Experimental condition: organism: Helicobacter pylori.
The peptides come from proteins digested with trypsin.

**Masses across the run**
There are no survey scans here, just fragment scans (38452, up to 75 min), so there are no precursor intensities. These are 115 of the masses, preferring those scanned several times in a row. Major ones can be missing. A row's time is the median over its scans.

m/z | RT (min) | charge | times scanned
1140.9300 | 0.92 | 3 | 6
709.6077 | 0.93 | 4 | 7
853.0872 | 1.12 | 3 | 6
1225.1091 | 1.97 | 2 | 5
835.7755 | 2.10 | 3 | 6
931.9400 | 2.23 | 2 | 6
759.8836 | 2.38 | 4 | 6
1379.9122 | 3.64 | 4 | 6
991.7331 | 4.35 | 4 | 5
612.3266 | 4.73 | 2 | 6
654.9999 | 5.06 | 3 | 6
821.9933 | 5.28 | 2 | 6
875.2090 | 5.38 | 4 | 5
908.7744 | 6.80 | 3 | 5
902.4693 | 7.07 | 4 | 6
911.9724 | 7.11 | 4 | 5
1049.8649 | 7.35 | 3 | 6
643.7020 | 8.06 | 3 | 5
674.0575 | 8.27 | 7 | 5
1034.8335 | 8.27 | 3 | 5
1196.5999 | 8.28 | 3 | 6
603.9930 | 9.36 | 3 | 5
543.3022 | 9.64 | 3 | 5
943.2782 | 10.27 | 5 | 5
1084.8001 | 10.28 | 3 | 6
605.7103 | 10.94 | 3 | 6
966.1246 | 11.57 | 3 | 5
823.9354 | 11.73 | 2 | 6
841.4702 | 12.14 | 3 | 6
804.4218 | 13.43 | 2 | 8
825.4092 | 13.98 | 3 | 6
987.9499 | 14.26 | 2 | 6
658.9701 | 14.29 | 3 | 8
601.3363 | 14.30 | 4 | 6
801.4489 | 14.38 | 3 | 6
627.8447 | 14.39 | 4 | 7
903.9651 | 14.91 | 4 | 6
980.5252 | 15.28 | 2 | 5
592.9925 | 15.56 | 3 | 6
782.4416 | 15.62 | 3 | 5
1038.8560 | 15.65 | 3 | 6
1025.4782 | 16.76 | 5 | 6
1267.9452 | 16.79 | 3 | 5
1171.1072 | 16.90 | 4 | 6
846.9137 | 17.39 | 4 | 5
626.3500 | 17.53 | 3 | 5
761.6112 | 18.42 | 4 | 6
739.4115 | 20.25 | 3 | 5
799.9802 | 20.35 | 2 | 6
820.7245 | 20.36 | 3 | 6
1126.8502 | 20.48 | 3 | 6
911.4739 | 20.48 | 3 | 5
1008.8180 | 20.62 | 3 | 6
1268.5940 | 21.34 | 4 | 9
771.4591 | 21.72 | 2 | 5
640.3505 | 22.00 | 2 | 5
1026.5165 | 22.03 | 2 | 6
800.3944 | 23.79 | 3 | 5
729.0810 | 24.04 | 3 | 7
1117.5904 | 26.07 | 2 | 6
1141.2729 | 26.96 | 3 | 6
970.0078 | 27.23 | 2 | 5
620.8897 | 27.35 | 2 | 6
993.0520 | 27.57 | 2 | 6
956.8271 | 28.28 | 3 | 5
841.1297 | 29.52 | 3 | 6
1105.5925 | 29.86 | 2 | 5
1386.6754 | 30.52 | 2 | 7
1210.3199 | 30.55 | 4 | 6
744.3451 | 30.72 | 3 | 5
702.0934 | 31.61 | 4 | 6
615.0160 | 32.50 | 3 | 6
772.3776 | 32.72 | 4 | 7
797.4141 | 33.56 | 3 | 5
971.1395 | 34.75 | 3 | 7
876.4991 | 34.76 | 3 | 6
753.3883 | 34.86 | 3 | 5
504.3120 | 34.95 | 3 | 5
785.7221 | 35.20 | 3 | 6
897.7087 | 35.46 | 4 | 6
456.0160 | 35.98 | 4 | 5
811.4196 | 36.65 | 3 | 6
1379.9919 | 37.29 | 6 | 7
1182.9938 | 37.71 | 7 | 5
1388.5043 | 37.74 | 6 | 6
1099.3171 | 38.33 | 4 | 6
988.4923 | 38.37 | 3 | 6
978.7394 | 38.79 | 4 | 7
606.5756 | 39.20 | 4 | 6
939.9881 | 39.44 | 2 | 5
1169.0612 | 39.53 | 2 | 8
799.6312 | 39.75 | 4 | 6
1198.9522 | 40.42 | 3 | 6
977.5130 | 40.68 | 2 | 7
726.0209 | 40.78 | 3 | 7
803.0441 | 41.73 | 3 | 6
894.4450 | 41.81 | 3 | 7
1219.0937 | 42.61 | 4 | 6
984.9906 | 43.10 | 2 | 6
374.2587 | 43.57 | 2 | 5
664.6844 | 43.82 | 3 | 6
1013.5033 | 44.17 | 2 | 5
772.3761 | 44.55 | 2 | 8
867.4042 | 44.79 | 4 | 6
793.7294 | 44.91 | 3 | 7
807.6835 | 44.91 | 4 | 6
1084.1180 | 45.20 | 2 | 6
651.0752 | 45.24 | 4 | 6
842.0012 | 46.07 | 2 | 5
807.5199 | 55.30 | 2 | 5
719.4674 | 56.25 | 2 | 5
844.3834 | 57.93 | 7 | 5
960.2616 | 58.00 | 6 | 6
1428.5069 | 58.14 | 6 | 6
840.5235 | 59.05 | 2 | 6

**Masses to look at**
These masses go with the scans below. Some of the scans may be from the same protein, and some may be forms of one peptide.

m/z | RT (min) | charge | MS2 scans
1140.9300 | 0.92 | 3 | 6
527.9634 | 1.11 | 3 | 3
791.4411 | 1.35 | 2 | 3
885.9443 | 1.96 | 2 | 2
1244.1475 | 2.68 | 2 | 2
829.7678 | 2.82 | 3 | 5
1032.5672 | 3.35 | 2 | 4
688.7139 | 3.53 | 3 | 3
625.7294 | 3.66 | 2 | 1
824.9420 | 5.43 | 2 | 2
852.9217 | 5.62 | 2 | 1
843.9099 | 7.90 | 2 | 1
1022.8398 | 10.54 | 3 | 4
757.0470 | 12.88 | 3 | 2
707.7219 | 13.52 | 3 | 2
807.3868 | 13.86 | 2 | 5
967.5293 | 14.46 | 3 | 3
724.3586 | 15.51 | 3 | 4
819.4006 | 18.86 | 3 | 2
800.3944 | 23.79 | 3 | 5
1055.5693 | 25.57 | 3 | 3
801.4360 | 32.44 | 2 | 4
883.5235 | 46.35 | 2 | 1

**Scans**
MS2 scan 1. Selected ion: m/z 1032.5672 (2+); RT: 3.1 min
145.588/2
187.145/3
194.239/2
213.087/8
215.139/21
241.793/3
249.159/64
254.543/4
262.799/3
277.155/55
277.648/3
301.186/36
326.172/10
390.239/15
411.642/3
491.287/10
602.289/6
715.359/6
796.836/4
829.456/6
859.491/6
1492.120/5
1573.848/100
Top hit: YILTPDIFEILSETKPGK
Posterior probability: 90%
Competing matches: none close
Identified fragments: int(LT-28) = 187.145, int(PD) = 213.087, int(LT) = 215.139, a2 = 249.159, b2 = 277.155, y3 = 301.186, int(PDI) = 326.172, b3 = 390.239, b4 = 491.287, y8 = 859.491, y14 = 1573.848

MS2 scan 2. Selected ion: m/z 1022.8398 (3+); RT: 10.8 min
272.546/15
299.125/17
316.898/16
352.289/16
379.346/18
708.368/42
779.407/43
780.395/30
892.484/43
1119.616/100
Top hit: [Gln->pyro-Glu]-QIQEAHLDIEC[Carbamidomethyl]VC[Carbamidomethyl]SPAIGGILAGYELAR
Posterior probability: 60%
Competing matches: none close
Identified fragments: y6 = 708.368, y7 = 779.407, y8 = 892.484, y11 = 1119.616

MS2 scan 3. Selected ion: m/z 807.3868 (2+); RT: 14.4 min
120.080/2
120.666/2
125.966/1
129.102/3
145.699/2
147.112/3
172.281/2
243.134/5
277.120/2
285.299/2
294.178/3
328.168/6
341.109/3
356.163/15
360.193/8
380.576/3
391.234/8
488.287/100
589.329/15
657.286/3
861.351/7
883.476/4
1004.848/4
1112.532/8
Top hit: C[Carbamidomethyl]VIEDNFFTPPFK
Posterior probability: 99%
Competing matches: none close
Identified fragments: imm(F) = 120.080, y1-18 = 129.102, y1 = 147.112, int(IE) = 243.134, y2 = 294.178, y6-17^2 = 360.193, y3 = 391.234, y4 = 488.287, y5 = 589.329, b7-17 = 861.351, y7 = 883.476, y9 = 1112.532

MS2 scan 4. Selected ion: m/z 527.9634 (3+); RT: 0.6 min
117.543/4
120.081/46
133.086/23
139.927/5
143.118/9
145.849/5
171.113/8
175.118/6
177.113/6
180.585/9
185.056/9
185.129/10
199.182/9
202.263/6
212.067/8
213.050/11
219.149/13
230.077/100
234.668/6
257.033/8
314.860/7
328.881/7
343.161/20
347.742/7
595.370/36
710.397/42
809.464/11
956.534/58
Top hit: DNLIAVFVDHGLLR
Posterior probability: 99%
Competing matches: none close
Identified fragments: imm(F) = 120.081, int(AV-28) = 143.118, int(AV) = 171.113, y1 = 175.118, int(IA) = 185.129, b2-18 = 212.067, b2-17 = 213.050, b2 = 230.077, b3 = 343.161, y5 = 595.370, y6 = 710.397, y7 = 809.464, y8 = 956.534

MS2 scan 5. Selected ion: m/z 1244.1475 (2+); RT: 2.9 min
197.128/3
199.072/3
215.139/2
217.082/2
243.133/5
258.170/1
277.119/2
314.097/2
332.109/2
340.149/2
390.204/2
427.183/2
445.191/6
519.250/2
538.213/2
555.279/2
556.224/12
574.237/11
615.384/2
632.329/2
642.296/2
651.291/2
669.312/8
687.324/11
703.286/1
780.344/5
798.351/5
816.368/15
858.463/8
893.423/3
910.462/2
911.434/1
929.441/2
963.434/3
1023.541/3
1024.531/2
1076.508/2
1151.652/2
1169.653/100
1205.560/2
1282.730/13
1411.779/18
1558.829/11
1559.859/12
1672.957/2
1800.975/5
Top hit: EIDSEIELFEIPTINENQIIK
Posterior probability: 99%
Competing matches: none close
Identified fragments: int(SE-18) = 199.072, a2 = 215.139, int(SE) = 217.082, b2 = 243.133, int(FE) = 277.119, int(DSE-18) = 314.097, int(DSE) = 332.109, b3-18 = 340.149, int(ELF) = 390.204, b4-18 = 427.183, b4 = 445.191, int(PTINE) = 555.279, b5-18 = 556.224, b5 = 574.237, y5 = 615.384, b6-18 = 669.312, b6 = 687.324, b7-18 = 798.351, b7 = 816.368, y7 = 858.463, b8-18 = 911.434, b8 = 929.441, b9 = 1076.508, y10-18 = 1151.652, y10 = 1169.653, b10 = 1205.560, y11 = 1282.730, y12 = 1411.779, y13 = 1558.829, y15 = 1800.975

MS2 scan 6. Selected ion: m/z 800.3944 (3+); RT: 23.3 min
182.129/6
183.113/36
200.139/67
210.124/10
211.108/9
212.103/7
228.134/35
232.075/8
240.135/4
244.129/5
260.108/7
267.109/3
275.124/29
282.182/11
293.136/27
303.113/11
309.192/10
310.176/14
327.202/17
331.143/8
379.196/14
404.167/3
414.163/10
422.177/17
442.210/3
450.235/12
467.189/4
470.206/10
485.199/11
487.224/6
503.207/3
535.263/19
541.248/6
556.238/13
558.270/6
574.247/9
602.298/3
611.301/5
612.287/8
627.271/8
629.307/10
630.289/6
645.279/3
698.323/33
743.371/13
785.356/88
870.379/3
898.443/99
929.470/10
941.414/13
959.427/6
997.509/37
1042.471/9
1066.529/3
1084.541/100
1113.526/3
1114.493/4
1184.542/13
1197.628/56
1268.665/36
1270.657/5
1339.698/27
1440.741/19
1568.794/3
Top hit: QVVC[Carbamidomethyl]AASDGATAALSVISYLEHH
Posterior probability: 99%
Competing matches: none close
Identified fragments: a2 = 200.139, b2-18 = 210.124, b2-17 = 211.108, b2 = 228.134, int(C[Carbamidomethyl]A) = 232.075, int(ATA) = 244.129, int(VC[Carbamidomethyl]) = 260.108, int(EH) = 267.109, y2-18 = 275.124, y2 = 293.136, int(C[Carbamidomethyl]AA) = 303.113, b3-18 = 309.192, b3-17 = 310.176, b3 = 327.202, int(VC[Carbamidomethyl]A) = 331.143, y3-18 = 404.167, y3 = 422.177, b4-17 = 470.206, y4 = 535.263, b5-17 = 541.248, b5 = 558.270, b6-18 = 611.301, b6-17 = 612.287, b6 = 629.307, y5 = 698.323, y6 = 785.356, b9-18 = 870.379, y7 = 898.443, b10-18 = 941.414, b10 = 959.427, y8 = 997.509, b11-18 = 1042.471, y9-18 = 1066.529, y9 = 1084.541, b12-17 = 1114.493, b13-18 = 1184.542, y10 = 1197.628, y11 = 1268.665, y12 = 1339.698, y13 = 1440.741, y15 = 1568.794

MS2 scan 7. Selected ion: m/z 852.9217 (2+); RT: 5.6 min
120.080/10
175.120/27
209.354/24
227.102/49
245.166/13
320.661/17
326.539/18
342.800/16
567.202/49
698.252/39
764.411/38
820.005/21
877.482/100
Top hit: QNDPEMILSLAGGGFR
Posterior probability: 60%
Competing matches: none close
Identified fragments: imm(F) = 120.080, y1 = 175.120, int(PE) = 227.102, b5-17 = 567.202, b6-17 = 698.252, y8 = 764.411, y9 = 877.482

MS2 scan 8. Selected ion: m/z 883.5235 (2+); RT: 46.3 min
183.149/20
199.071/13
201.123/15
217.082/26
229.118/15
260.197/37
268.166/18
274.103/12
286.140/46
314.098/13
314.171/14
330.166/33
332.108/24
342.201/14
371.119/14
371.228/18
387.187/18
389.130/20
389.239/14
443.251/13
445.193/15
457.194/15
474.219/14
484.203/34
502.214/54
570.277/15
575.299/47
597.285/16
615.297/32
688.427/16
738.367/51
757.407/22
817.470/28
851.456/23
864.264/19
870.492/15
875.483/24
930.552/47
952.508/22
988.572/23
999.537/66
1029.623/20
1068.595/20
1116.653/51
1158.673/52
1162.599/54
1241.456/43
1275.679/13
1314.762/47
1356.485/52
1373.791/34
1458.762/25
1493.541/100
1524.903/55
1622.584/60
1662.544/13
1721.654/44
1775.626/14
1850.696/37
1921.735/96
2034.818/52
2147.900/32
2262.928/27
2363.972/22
Top hit: GAIPIGVGLIESAINLTK
Posterior probability: 90%
Competing matches: none close
Identified fragments: y8 = 875.483, y9 = 988.572, y11 = 1158.673, y13 = 1314.762, y15 = 1524.903
Probably co-isolated: AISKEEVLEYIGSLSVLELSELVK (3+, m/z 883.49): y6 = 688.427, b7 = 757.407, y7 = 817.470, b8 = 870.492, y8 = 930.552, b9 = 999.537, y9 = 1029.623, y10 = 1116.653, b10 = 1162.599, b11 = 1275.679, y13 = 1373.791

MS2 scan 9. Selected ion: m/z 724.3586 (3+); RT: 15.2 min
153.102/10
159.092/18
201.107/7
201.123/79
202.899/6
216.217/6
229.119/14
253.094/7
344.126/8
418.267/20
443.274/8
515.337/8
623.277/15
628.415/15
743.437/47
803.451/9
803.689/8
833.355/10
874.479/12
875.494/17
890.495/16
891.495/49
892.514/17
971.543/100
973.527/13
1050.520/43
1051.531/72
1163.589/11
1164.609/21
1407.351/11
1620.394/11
Top hit: ENHLEWVEYPMDILLNR
Posterior probability: 45%
Competing matches: ENHLEWVEYPMDILINR (prob. 45%)
The I/L forms fit the peaks equally well.
Identified fragments under the best match: imm(W) = 159.092, int(PMD) = 344.126, y4 = 515.337, b5 = 623.277, y5 = 628.415, y6 = 743.437, y7 = 874.479, y8 = 971.543

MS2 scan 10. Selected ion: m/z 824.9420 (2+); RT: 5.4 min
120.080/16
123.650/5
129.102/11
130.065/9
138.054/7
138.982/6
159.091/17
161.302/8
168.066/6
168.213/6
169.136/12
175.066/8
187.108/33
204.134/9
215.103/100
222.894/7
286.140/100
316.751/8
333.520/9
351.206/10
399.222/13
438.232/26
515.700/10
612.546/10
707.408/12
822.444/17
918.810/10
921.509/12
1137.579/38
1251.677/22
Top hit: DVAILSEVDGIVSFGK
Posterior probability: 99%
Competing matches: none close
Identified fragments: imm(F) = 120.080, y1-18 = 129.102, a2 = 187.108, y2 = 204.134, b2 = 215.103, b3 = 286.140, y3 = 351.206, b4 = 399.222, y4 = 438.232, y7 = 707.408, y8 = 822.444, y9 = 921.509, y11 = 1137.579

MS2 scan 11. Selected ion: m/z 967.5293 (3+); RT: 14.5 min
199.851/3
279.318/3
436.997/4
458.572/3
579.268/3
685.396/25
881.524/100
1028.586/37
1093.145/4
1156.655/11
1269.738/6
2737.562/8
Top hit: GSIGSMGKPVEGFLVTAIQFPVPIVNSR
Posterior probability: 45%
Competing matches: GSIGSM[Oxidation]GKPIEGFLVAAIQFPVPIVNSR (prob. 15%)
The fragments do not clearly separate these candidates.
Identified fragments under the best match: y6 = 685.396, y8 = 881.524, y9 = 1028.586, y10 = 1156.655, y11 = 1269.738

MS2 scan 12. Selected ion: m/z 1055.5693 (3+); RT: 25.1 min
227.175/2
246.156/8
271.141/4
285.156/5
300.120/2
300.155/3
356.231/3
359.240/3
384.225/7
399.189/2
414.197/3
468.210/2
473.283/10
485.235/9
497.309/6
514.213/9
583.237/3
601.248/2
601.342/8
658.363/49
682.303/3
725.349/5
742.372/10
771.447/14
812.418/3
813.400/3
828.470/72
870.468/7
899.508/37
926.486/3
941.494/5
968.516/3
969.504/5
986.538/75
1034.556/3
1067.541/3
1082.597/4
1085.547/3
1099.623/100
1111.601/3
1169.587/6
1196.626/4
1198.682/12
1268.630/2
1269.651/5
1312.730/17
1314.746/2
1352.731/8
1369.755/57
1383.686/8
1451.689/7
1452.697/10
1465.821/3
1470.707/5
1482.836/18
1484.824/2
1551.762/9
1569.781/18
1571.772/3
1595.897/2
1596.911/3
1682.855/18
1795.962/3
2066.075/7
Top hit: DALNASGLKPSDVDSVILGNVLSAGLGQNIAR
Posterior probability: 99%
Competing matches: none close
Identified fragments: int(IL) = 227.175, y2 = 246.156, int(GNV) = 271.141, int(LGN) = 285.156, int(PSD) = 300.120, b3 = 300.155, y3 = 359.240, int(LGNV) = 384.225, int(PSDV) = 399.189, b4 = 414.197, b5-17 = 468.210, y4 = 473.283, b5 = 485.235, int(PSDVD) = 514.213, int(PSDVDS) = 601.248, y5 = 601.342, y6 = 658.363, b8-17 = 725.349, b8 = 742.372, y7 = 771.447, y8 = 828.470, b9 = 870.468, y9 = 899.508, y10-17 = 969.504, y10 = 986.538, y11-17 = 1082.597, y11 = 1099.623, b12 = 1169.587, y12 = 1198.682, y13 = 1312.730, y14-17 = 1352.731, y14 = 1369.755, b14 = 1383.686, b15-18 = 1452.697, y15-17 = 1465.821, b15 = 1470.707, y15 = 1482.836, b16-18 = 1551.762, b16 = 1569.781, b17 = 1682.855, b21 = 2066.075

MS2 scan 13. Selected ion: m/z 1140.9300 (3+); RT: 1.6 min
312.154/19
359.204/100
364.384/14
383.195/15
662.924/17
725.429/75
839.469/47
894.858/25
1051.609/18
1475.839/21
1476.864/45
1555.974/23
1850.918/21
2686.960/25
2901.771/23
Top hit: GIVSNIVPVADM[Oxidation]PYTADGEPVDIVLNPLGVPSR
Posterior probability: 60%
Competing matches: none close
Identified fragments: int(PVD) = 312.154, y3 = 359.204, y7 = 725.429, y8 = 839.469, y10 = 1051.609, y14 = 1475.839

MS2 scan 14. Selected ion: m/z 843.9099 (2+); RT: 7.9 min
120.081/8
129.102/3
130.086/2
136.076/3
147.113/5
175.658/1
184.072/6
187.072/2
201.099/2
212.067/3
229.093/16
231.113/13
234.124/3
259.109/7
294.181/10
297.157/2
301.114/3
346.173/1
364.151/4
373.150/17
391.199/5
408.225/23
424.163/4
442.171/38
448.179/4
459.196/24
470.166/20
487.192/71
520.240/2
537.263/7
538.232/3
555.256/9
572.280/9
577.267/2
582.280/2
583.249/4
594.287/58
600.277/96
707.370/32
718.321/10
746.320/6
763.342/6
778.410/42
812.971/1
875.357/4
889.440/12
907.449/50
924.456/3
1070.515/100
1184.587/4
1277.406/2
Top hit: QFNNLYEALGENFK
Posterior probability: 99%
Competing matches: none close
Identified fragments: imm(F) = 120.081, y1-18 = 129.102, y1-17 = 130.086, imm(Y) = 136.076, y1 = 147.113, int(GE) = 187.072, int(NN-28) = 201.099, int(NN) = 229.093, b2-17 = 259.109, y2 = 294.181, int(GEN) = 301.114, int(YEA) = 364.151, b3-17 = 373.150, y3-17 = 391.199, y3 = 408.225, int(GENF) = 448.179, b4-17 = 487.192, y4-17 = 520.240, y4 = 537.263, y5 = 594.287, b5-17 = 600.277, y6 = 707.370, b6-17 = 763.342, y7 = 778.410, y8-18 = 889.440, y8 = 907.449, y9 = 1070.515

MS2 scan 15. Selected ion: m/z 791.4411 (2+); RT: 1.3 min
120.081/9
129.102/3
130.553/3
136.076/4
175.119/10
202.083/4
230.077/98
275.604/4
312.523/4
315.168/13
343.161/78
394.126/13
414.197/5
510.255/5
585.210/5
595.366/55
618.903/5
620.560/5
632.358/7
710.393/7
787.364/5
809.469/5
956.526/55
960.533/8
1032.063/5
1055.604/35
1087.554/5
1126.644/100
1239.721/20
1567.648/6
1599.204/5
Same neutral mass as scan 4, in a different charge state. Recurring here: scan 4's b2, b3, y1, y5, y6, y7 and y8.
Top hit: DNLIAVFVDHGLLR
Posterior probability: 99%
Competing matches: none close
Identified fragments: imm(F) = 120.081, y1 = 175.119, a2 = 202.083, b2 = 230.077, a3 = 315.168, b3 = 343.161, b5-17 = 510.255, y5 = 595.366, y6 = 710.393, y7 = 809.469, y8 = 956.526, y9 = 1055.604, y10 = 1126.644, y11 = 1239.721

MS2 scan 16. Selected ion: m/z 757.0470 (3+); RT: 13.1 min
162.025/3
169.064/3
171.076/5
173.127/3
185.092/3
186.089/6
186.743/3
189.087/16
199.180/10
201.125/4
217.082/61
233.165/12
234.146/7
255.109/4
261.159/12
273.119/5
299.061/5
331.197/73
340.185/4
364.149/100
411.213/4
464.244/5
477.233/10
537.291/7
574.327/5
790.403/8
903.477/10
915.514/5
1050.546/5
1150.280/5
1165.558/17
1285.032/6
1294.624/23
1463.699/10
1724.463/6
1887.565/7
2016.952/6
Top hit: TDFILGQSLEDFLDKTDPSK
Posterior probability: 99%
Competing matches: none close
Identified fragments: int(SL-28) = 173.127, int(PS) = 185.092, int(GQ) = 186.089, a2 = 189.087, int(SL) = 201.125, b2 = 217.082, int(FI-28) = 233.165, y2 = 234.146, int(GQS-18) = 255.109, int(FI) = 261.159, int(GQS) = 273.119, y3 = 331.197, b3 = 364.149, b4 = 477.233, y7 = 790.403, y8 = 903.477, y9 = 1050.546, y10 = 1165.558, y11 = 1294.624

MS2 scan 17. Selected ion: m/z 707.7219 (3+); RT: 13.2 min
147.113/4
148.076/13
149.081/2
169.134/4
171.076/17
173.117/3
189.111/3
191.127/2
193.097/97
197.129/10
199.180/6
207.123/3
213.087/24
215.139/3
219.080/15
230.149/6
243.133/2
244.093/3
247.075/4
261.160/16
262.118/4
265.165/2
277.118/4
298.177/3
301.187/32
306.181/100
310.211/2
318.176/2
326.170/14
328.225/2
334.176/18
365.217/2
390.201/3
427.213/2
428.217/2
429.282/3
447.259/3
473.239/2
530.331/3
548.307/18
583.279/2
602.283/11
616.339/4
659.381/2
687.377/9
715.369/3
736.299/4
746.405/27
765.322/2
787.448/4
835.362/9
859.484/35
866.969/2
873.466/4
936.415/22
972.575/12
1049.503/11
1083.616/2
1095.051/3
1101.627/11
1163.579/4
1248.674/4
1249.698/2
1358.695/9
Compared with scan 1, the neutral mass is about 57.02 Da heavier. Shared peaks include that scan's y3 and y8. Moved by the same mass: scan 1's b2 to 334.176, b3 to 447.259, b4 to 548.307.
Top hit: [Carbamidomethyl]-YILTPDIFEILSETKPGK
Posterior probability: 75%
Competing matches: none close
Identified fragments: y1 = 147.113, a1 = 193.097, int(LT-18) = 197.129, int(PD) = 213.087, int(LT) = 215.139, int(TK) = 230.149, int(EI) = 243.133, int(IF) = 261.160, int(FE) = 277.118, y3 = 301.187, a2 = 306.181, int(ILT-18) = 310.211, int(PDI) = 326.170, int(ILT) = 328.225, b2 = 334.176, int(IFE) = 390.201, y4 = 429.282, b3 = 447.259, int(PDIF) = 473.239, y5 = 530.331, b4 = 548.307, int(PDIFE) = 602.283, y11-17^2 = 616.339, y6 = 659.381, int(PDIFEI) = 715.369, y7 = 746.405, y8 = 859.484, b7 = 873.466, y9 = 972.575, y10-18 = 1083.616, y10 = 1101.627, y11 = 1248.674

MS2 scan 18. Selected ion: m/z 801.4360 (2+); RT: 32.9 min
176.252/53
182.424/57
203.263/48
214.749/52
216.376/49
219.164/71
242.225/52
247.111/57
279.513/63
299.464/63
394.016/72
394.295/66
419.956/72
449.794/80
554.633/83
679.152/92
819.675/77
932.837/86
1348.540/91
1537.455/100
Top hit: no confident match

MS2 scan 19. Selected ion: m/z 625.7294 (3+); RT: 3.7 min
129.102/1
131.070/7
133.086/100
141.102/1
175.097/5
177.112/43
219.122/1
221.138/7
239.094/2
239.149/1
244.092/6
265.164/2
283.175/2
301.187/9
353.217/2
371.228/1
Top hit: no peptide assigned

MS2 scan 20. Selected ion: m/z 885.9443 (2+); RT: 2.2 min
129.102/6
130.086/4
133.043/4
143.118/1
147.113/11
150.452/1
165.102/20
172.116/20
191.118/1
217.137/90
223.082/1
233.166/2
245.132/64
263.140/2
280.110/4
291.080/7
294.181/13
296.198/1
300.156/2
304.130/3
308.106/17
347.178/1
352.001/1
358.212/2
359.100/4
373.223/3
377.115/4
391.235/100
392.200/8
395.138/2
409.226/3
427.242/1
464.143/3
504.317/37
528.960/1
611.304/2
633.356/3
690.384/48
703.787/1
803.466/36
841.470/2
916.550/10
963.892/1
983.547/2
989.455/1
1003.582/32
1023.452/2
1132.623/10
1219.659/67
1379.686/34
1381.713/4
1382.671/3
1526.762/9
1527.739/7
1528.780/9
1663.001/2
Top hit: MLFC[Carbamidomethyl]SESLLGELPFK
Posterior probability: 99%
Competing matches: none close
Identified fragments: y1-18 = 129.102, y1-17 = 130.086, imm(C(cam)) = 133.043, y1 = 147.113, a2 = 217.137, b2 = 245.132, int(FC[Carbamidomethyl]-28) = 280.110, y2 = 294.181, int(LGE) = 300.156, int(FC[Carbamidomethyl]) = 308.106, int(LPF) = 358.212, int(C[Carbamidomethyl]SE-18) = 359.100, y3-18 = 373.223, int(C[Carbamidomethyl]SE) = 377.115, y3 = 391.235, b3 = 392.200, int(FC[Carbamidomethyl]S) = 395.138, int(C[Carbamidomethyl]SES) = 464.143, y4 = 504.317, y5 = 633.356, y6 = 690.384, y7 = 803.466, y8 = 916.550, y9 = 1003.582, y10 = 1132.623, y11 = 1219.659, y12 = 1379.686, y13 = 1526.762

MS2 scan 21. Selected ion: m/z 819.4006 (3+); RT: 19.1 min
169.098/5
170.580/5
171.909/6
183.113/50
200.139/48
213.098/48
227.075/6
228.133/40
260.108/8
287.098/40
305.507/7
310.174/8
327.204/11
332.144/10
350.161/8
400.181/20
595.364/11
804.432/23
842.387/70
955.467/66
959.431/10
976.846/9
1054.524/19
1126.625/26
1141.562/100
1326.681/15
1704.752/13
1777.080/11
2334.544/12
Top hit: QVVC[Carbamidomethyl]AASDGATAALSVISYLEHH[Carbamidomethyl]
Posterior probability: 35%
Competing matches: none close
Identified fragments: a2 = 200.139, y1 = 213.098, b2 = 228.133, int(VC[Carbamidomethyl]) = 260.108, b3-17 = 310.174, b3 = 327.204, y2 = 350.161, y6 = 842.387, y7 = 955.467, b10 = 959.431, y8 = 1054.524, y9 = 1141.562

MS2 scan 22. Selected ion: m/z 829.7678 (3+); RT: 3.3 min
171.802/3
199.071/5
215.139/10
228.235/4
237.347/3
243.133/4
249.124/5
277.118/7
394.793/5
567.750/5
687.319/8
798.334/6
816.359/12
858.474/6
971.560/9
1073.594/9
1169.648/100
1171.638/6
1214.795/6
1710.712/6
The same neutral mass as scan 5, in a different charge state and at about the same time. The peaks in common include that scan's b2, b6, b7, y7 and y10.
Top hit: EIDSEIELFEIPTINENQIIK
Posterior probability: 90%
Competing matches: none close
Identified fragments: a2 = 215.139, b2 = 243.133, int(FE-28) = 249.124, int(FE) = 277.118, b6 = 687.319, b7 = 816.359, y7 = 858.474, y8 = 971.560, y10 = 1169.648

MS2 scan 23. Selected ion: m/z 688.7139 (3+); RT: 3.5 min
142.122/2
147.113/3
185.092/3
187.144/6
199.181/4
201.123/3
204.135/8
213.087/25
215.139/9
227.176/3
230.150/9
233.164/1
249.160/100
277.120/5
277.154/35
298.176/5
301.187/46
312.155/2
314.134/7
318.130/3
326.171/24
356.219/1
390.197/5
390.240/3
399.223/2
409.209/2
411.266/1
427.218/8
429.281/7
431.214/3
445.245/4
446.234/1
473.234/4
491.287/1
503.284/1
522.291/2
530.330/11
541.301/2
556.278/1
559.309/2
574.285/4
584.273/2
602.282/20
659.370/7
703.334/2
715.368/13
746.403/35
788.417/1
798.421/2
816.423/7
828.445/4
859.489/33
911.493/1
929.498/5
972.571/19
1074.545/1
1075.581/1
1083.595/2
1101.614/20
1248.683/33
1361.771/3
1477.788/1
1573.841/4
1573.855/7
Same neutral mass as scan 1, at another charge and at about the same time. The peaks in common include that scan's b2, b3, b4, y3, y8 and y14.
Top hit: YILTPDIFEILSETKPGK
Posterior probability: 99%
Competing matches: none close
Identified fragments: y1 = 147.113, int(PD-28) = 185.092, int(LT-28) = 187.144, int(IL-28) = 199.181, int(LS) = 201.123, y2 = 204.135, int(PD) = 213.087, int(LT) = 215.139, int(IL) = 227.176, int(TK) = 230.150, a2 = 249.160, int(FE) = 277.120, b2 = 277.154, y3 = 301.187, int(TPD) = 314.134, int(SET) = 318.130, int(PDI) = 326.171, int(EIL) = 356.219, b3 = 390.240, int(LTPD) = 427.218, y4 = 429.281, int(LSET) = 431.214, b4 = 491.287, int(IFEI) = 503.284, y5 = 530.330, int(PDIFE) = 602.282, y6 = 659.370, int(PDIFEI) = 715.368, y7 = 746.403, y8 = 859.489, y9 = 972.571, b9-18 = 1074.545, y10-18 = 1083.595, y10 = 1101.614, y11 = 1248.683, y12 = 1361.771, y14 = 1573.841

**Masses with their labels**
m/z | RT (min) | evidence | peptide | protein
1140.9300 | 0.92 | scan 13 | GIVSNIVPVADM[Oxidation]PYTADGEPVDIVLNPLGVPSR (uncertain) | rpoBC, if the peptide is right
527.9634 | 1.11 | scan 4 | DNLIAVFVDHGLLR | guaA
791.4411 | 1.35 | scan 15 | DNLIAVFVDHGLLR | guaA
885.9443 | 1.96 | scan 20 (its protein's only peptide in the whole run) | MLFC[Carbamidomethyl]SESLLGELPFK | valS (rests on one peptide)
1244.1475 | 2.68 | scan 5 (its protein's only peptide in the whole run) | EIDSEIELFEIPTINENQIIK | rhpA (rests on one peptide)
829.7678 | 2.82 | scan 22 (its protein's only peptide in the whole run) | EIDSEIELFEIPTINENQIIK | rhpA (rests on one peptide)
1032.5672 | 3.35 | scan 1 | YILTPDIFEILSETKPGK | galU
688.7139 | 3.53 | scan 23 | YILTPDIFEILSETKPGK | galU
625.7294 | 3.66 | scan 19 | unknown | -
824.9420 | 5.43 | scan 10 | DVAILSEVDGIVSFGK | rpoBC
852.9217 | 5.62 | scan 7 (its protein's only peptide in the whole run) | QNDPEMILSLAGGGFR (uncertain) | prephenate dehydrogenase (A0A6F8E872), if the peptide is right (rests on one peptide)
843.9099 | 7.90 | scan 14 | QFNNLYEALGENFK | ygiC
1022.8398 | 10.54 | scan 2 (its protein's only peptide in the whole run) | [Gln->pyro-Glu]-QIQEAHLDIEC[Carbamidomethyl]VC[Carbamidomethyl]SPAIGGILAGYELAR (uncertain) | pyrE, if the peptide is right (rests on one peptide)
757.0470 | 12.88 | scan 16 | TDFILGQSLEDFLDKTDPSK | cmoB
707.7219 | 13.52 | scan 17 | [Carbamidomethyl]-YILTPDIFEILSETKPGK (uncertain) | galU, if the peptide is right
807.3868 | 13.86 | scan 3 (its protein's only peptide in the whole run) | C[Carbamidomethyl]VIEDNFFTPPFK | ureH (rests on one peptide)
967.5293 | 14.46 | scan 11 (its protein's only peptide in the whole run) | GSIGSMGKPVEGFLVTAIQFPVPIVNSR (only a guess) | a variant or close relative of amiF, if the peptide is right (rests on one peptide)
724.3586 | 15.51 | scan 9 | ENHLEWVEYPMDILLNR (I or L uncertain) | rpoBC
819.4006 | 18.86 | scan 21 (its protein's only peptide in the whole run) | QVVC[Carbamidomethyl]AASDGATAALSVISYLEHH[Carbamidomethyl] (only a guess) | trxB, if the peptide is right (rests on one peptide)
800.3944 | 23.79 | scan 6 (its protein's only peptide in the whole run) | QVVC[Carbamidomethyl]AASDGATAALSVISYLEHH | trxB (rests on one peptide)
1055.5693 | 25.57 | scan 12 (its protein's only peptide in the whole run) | DALNASGLKPSDVDSVILGNVLSAGLGQNIAR | a variant or close relative of Acetyl-CoA C-acetyltransferase (A0AAW9KUR1) (rests on one peptide)
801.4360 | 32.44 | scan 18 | unknown | -
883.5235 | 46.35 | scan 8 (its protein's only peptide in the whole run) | GAIPIGVGLIESAINLTK | Purine-nucleoside phosphorylase (A0ABD7CF11) (rests on one peptide)

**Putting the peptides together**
- Scans 9 and 10: 2 peptides of Bifunctional DNA-directed RNA polymerase subunit beta-beta' (rpoBC, O25806). These scans cover residues 281-297 and 2663-2678 of its 2890 residues. Scan 13 may belong here too.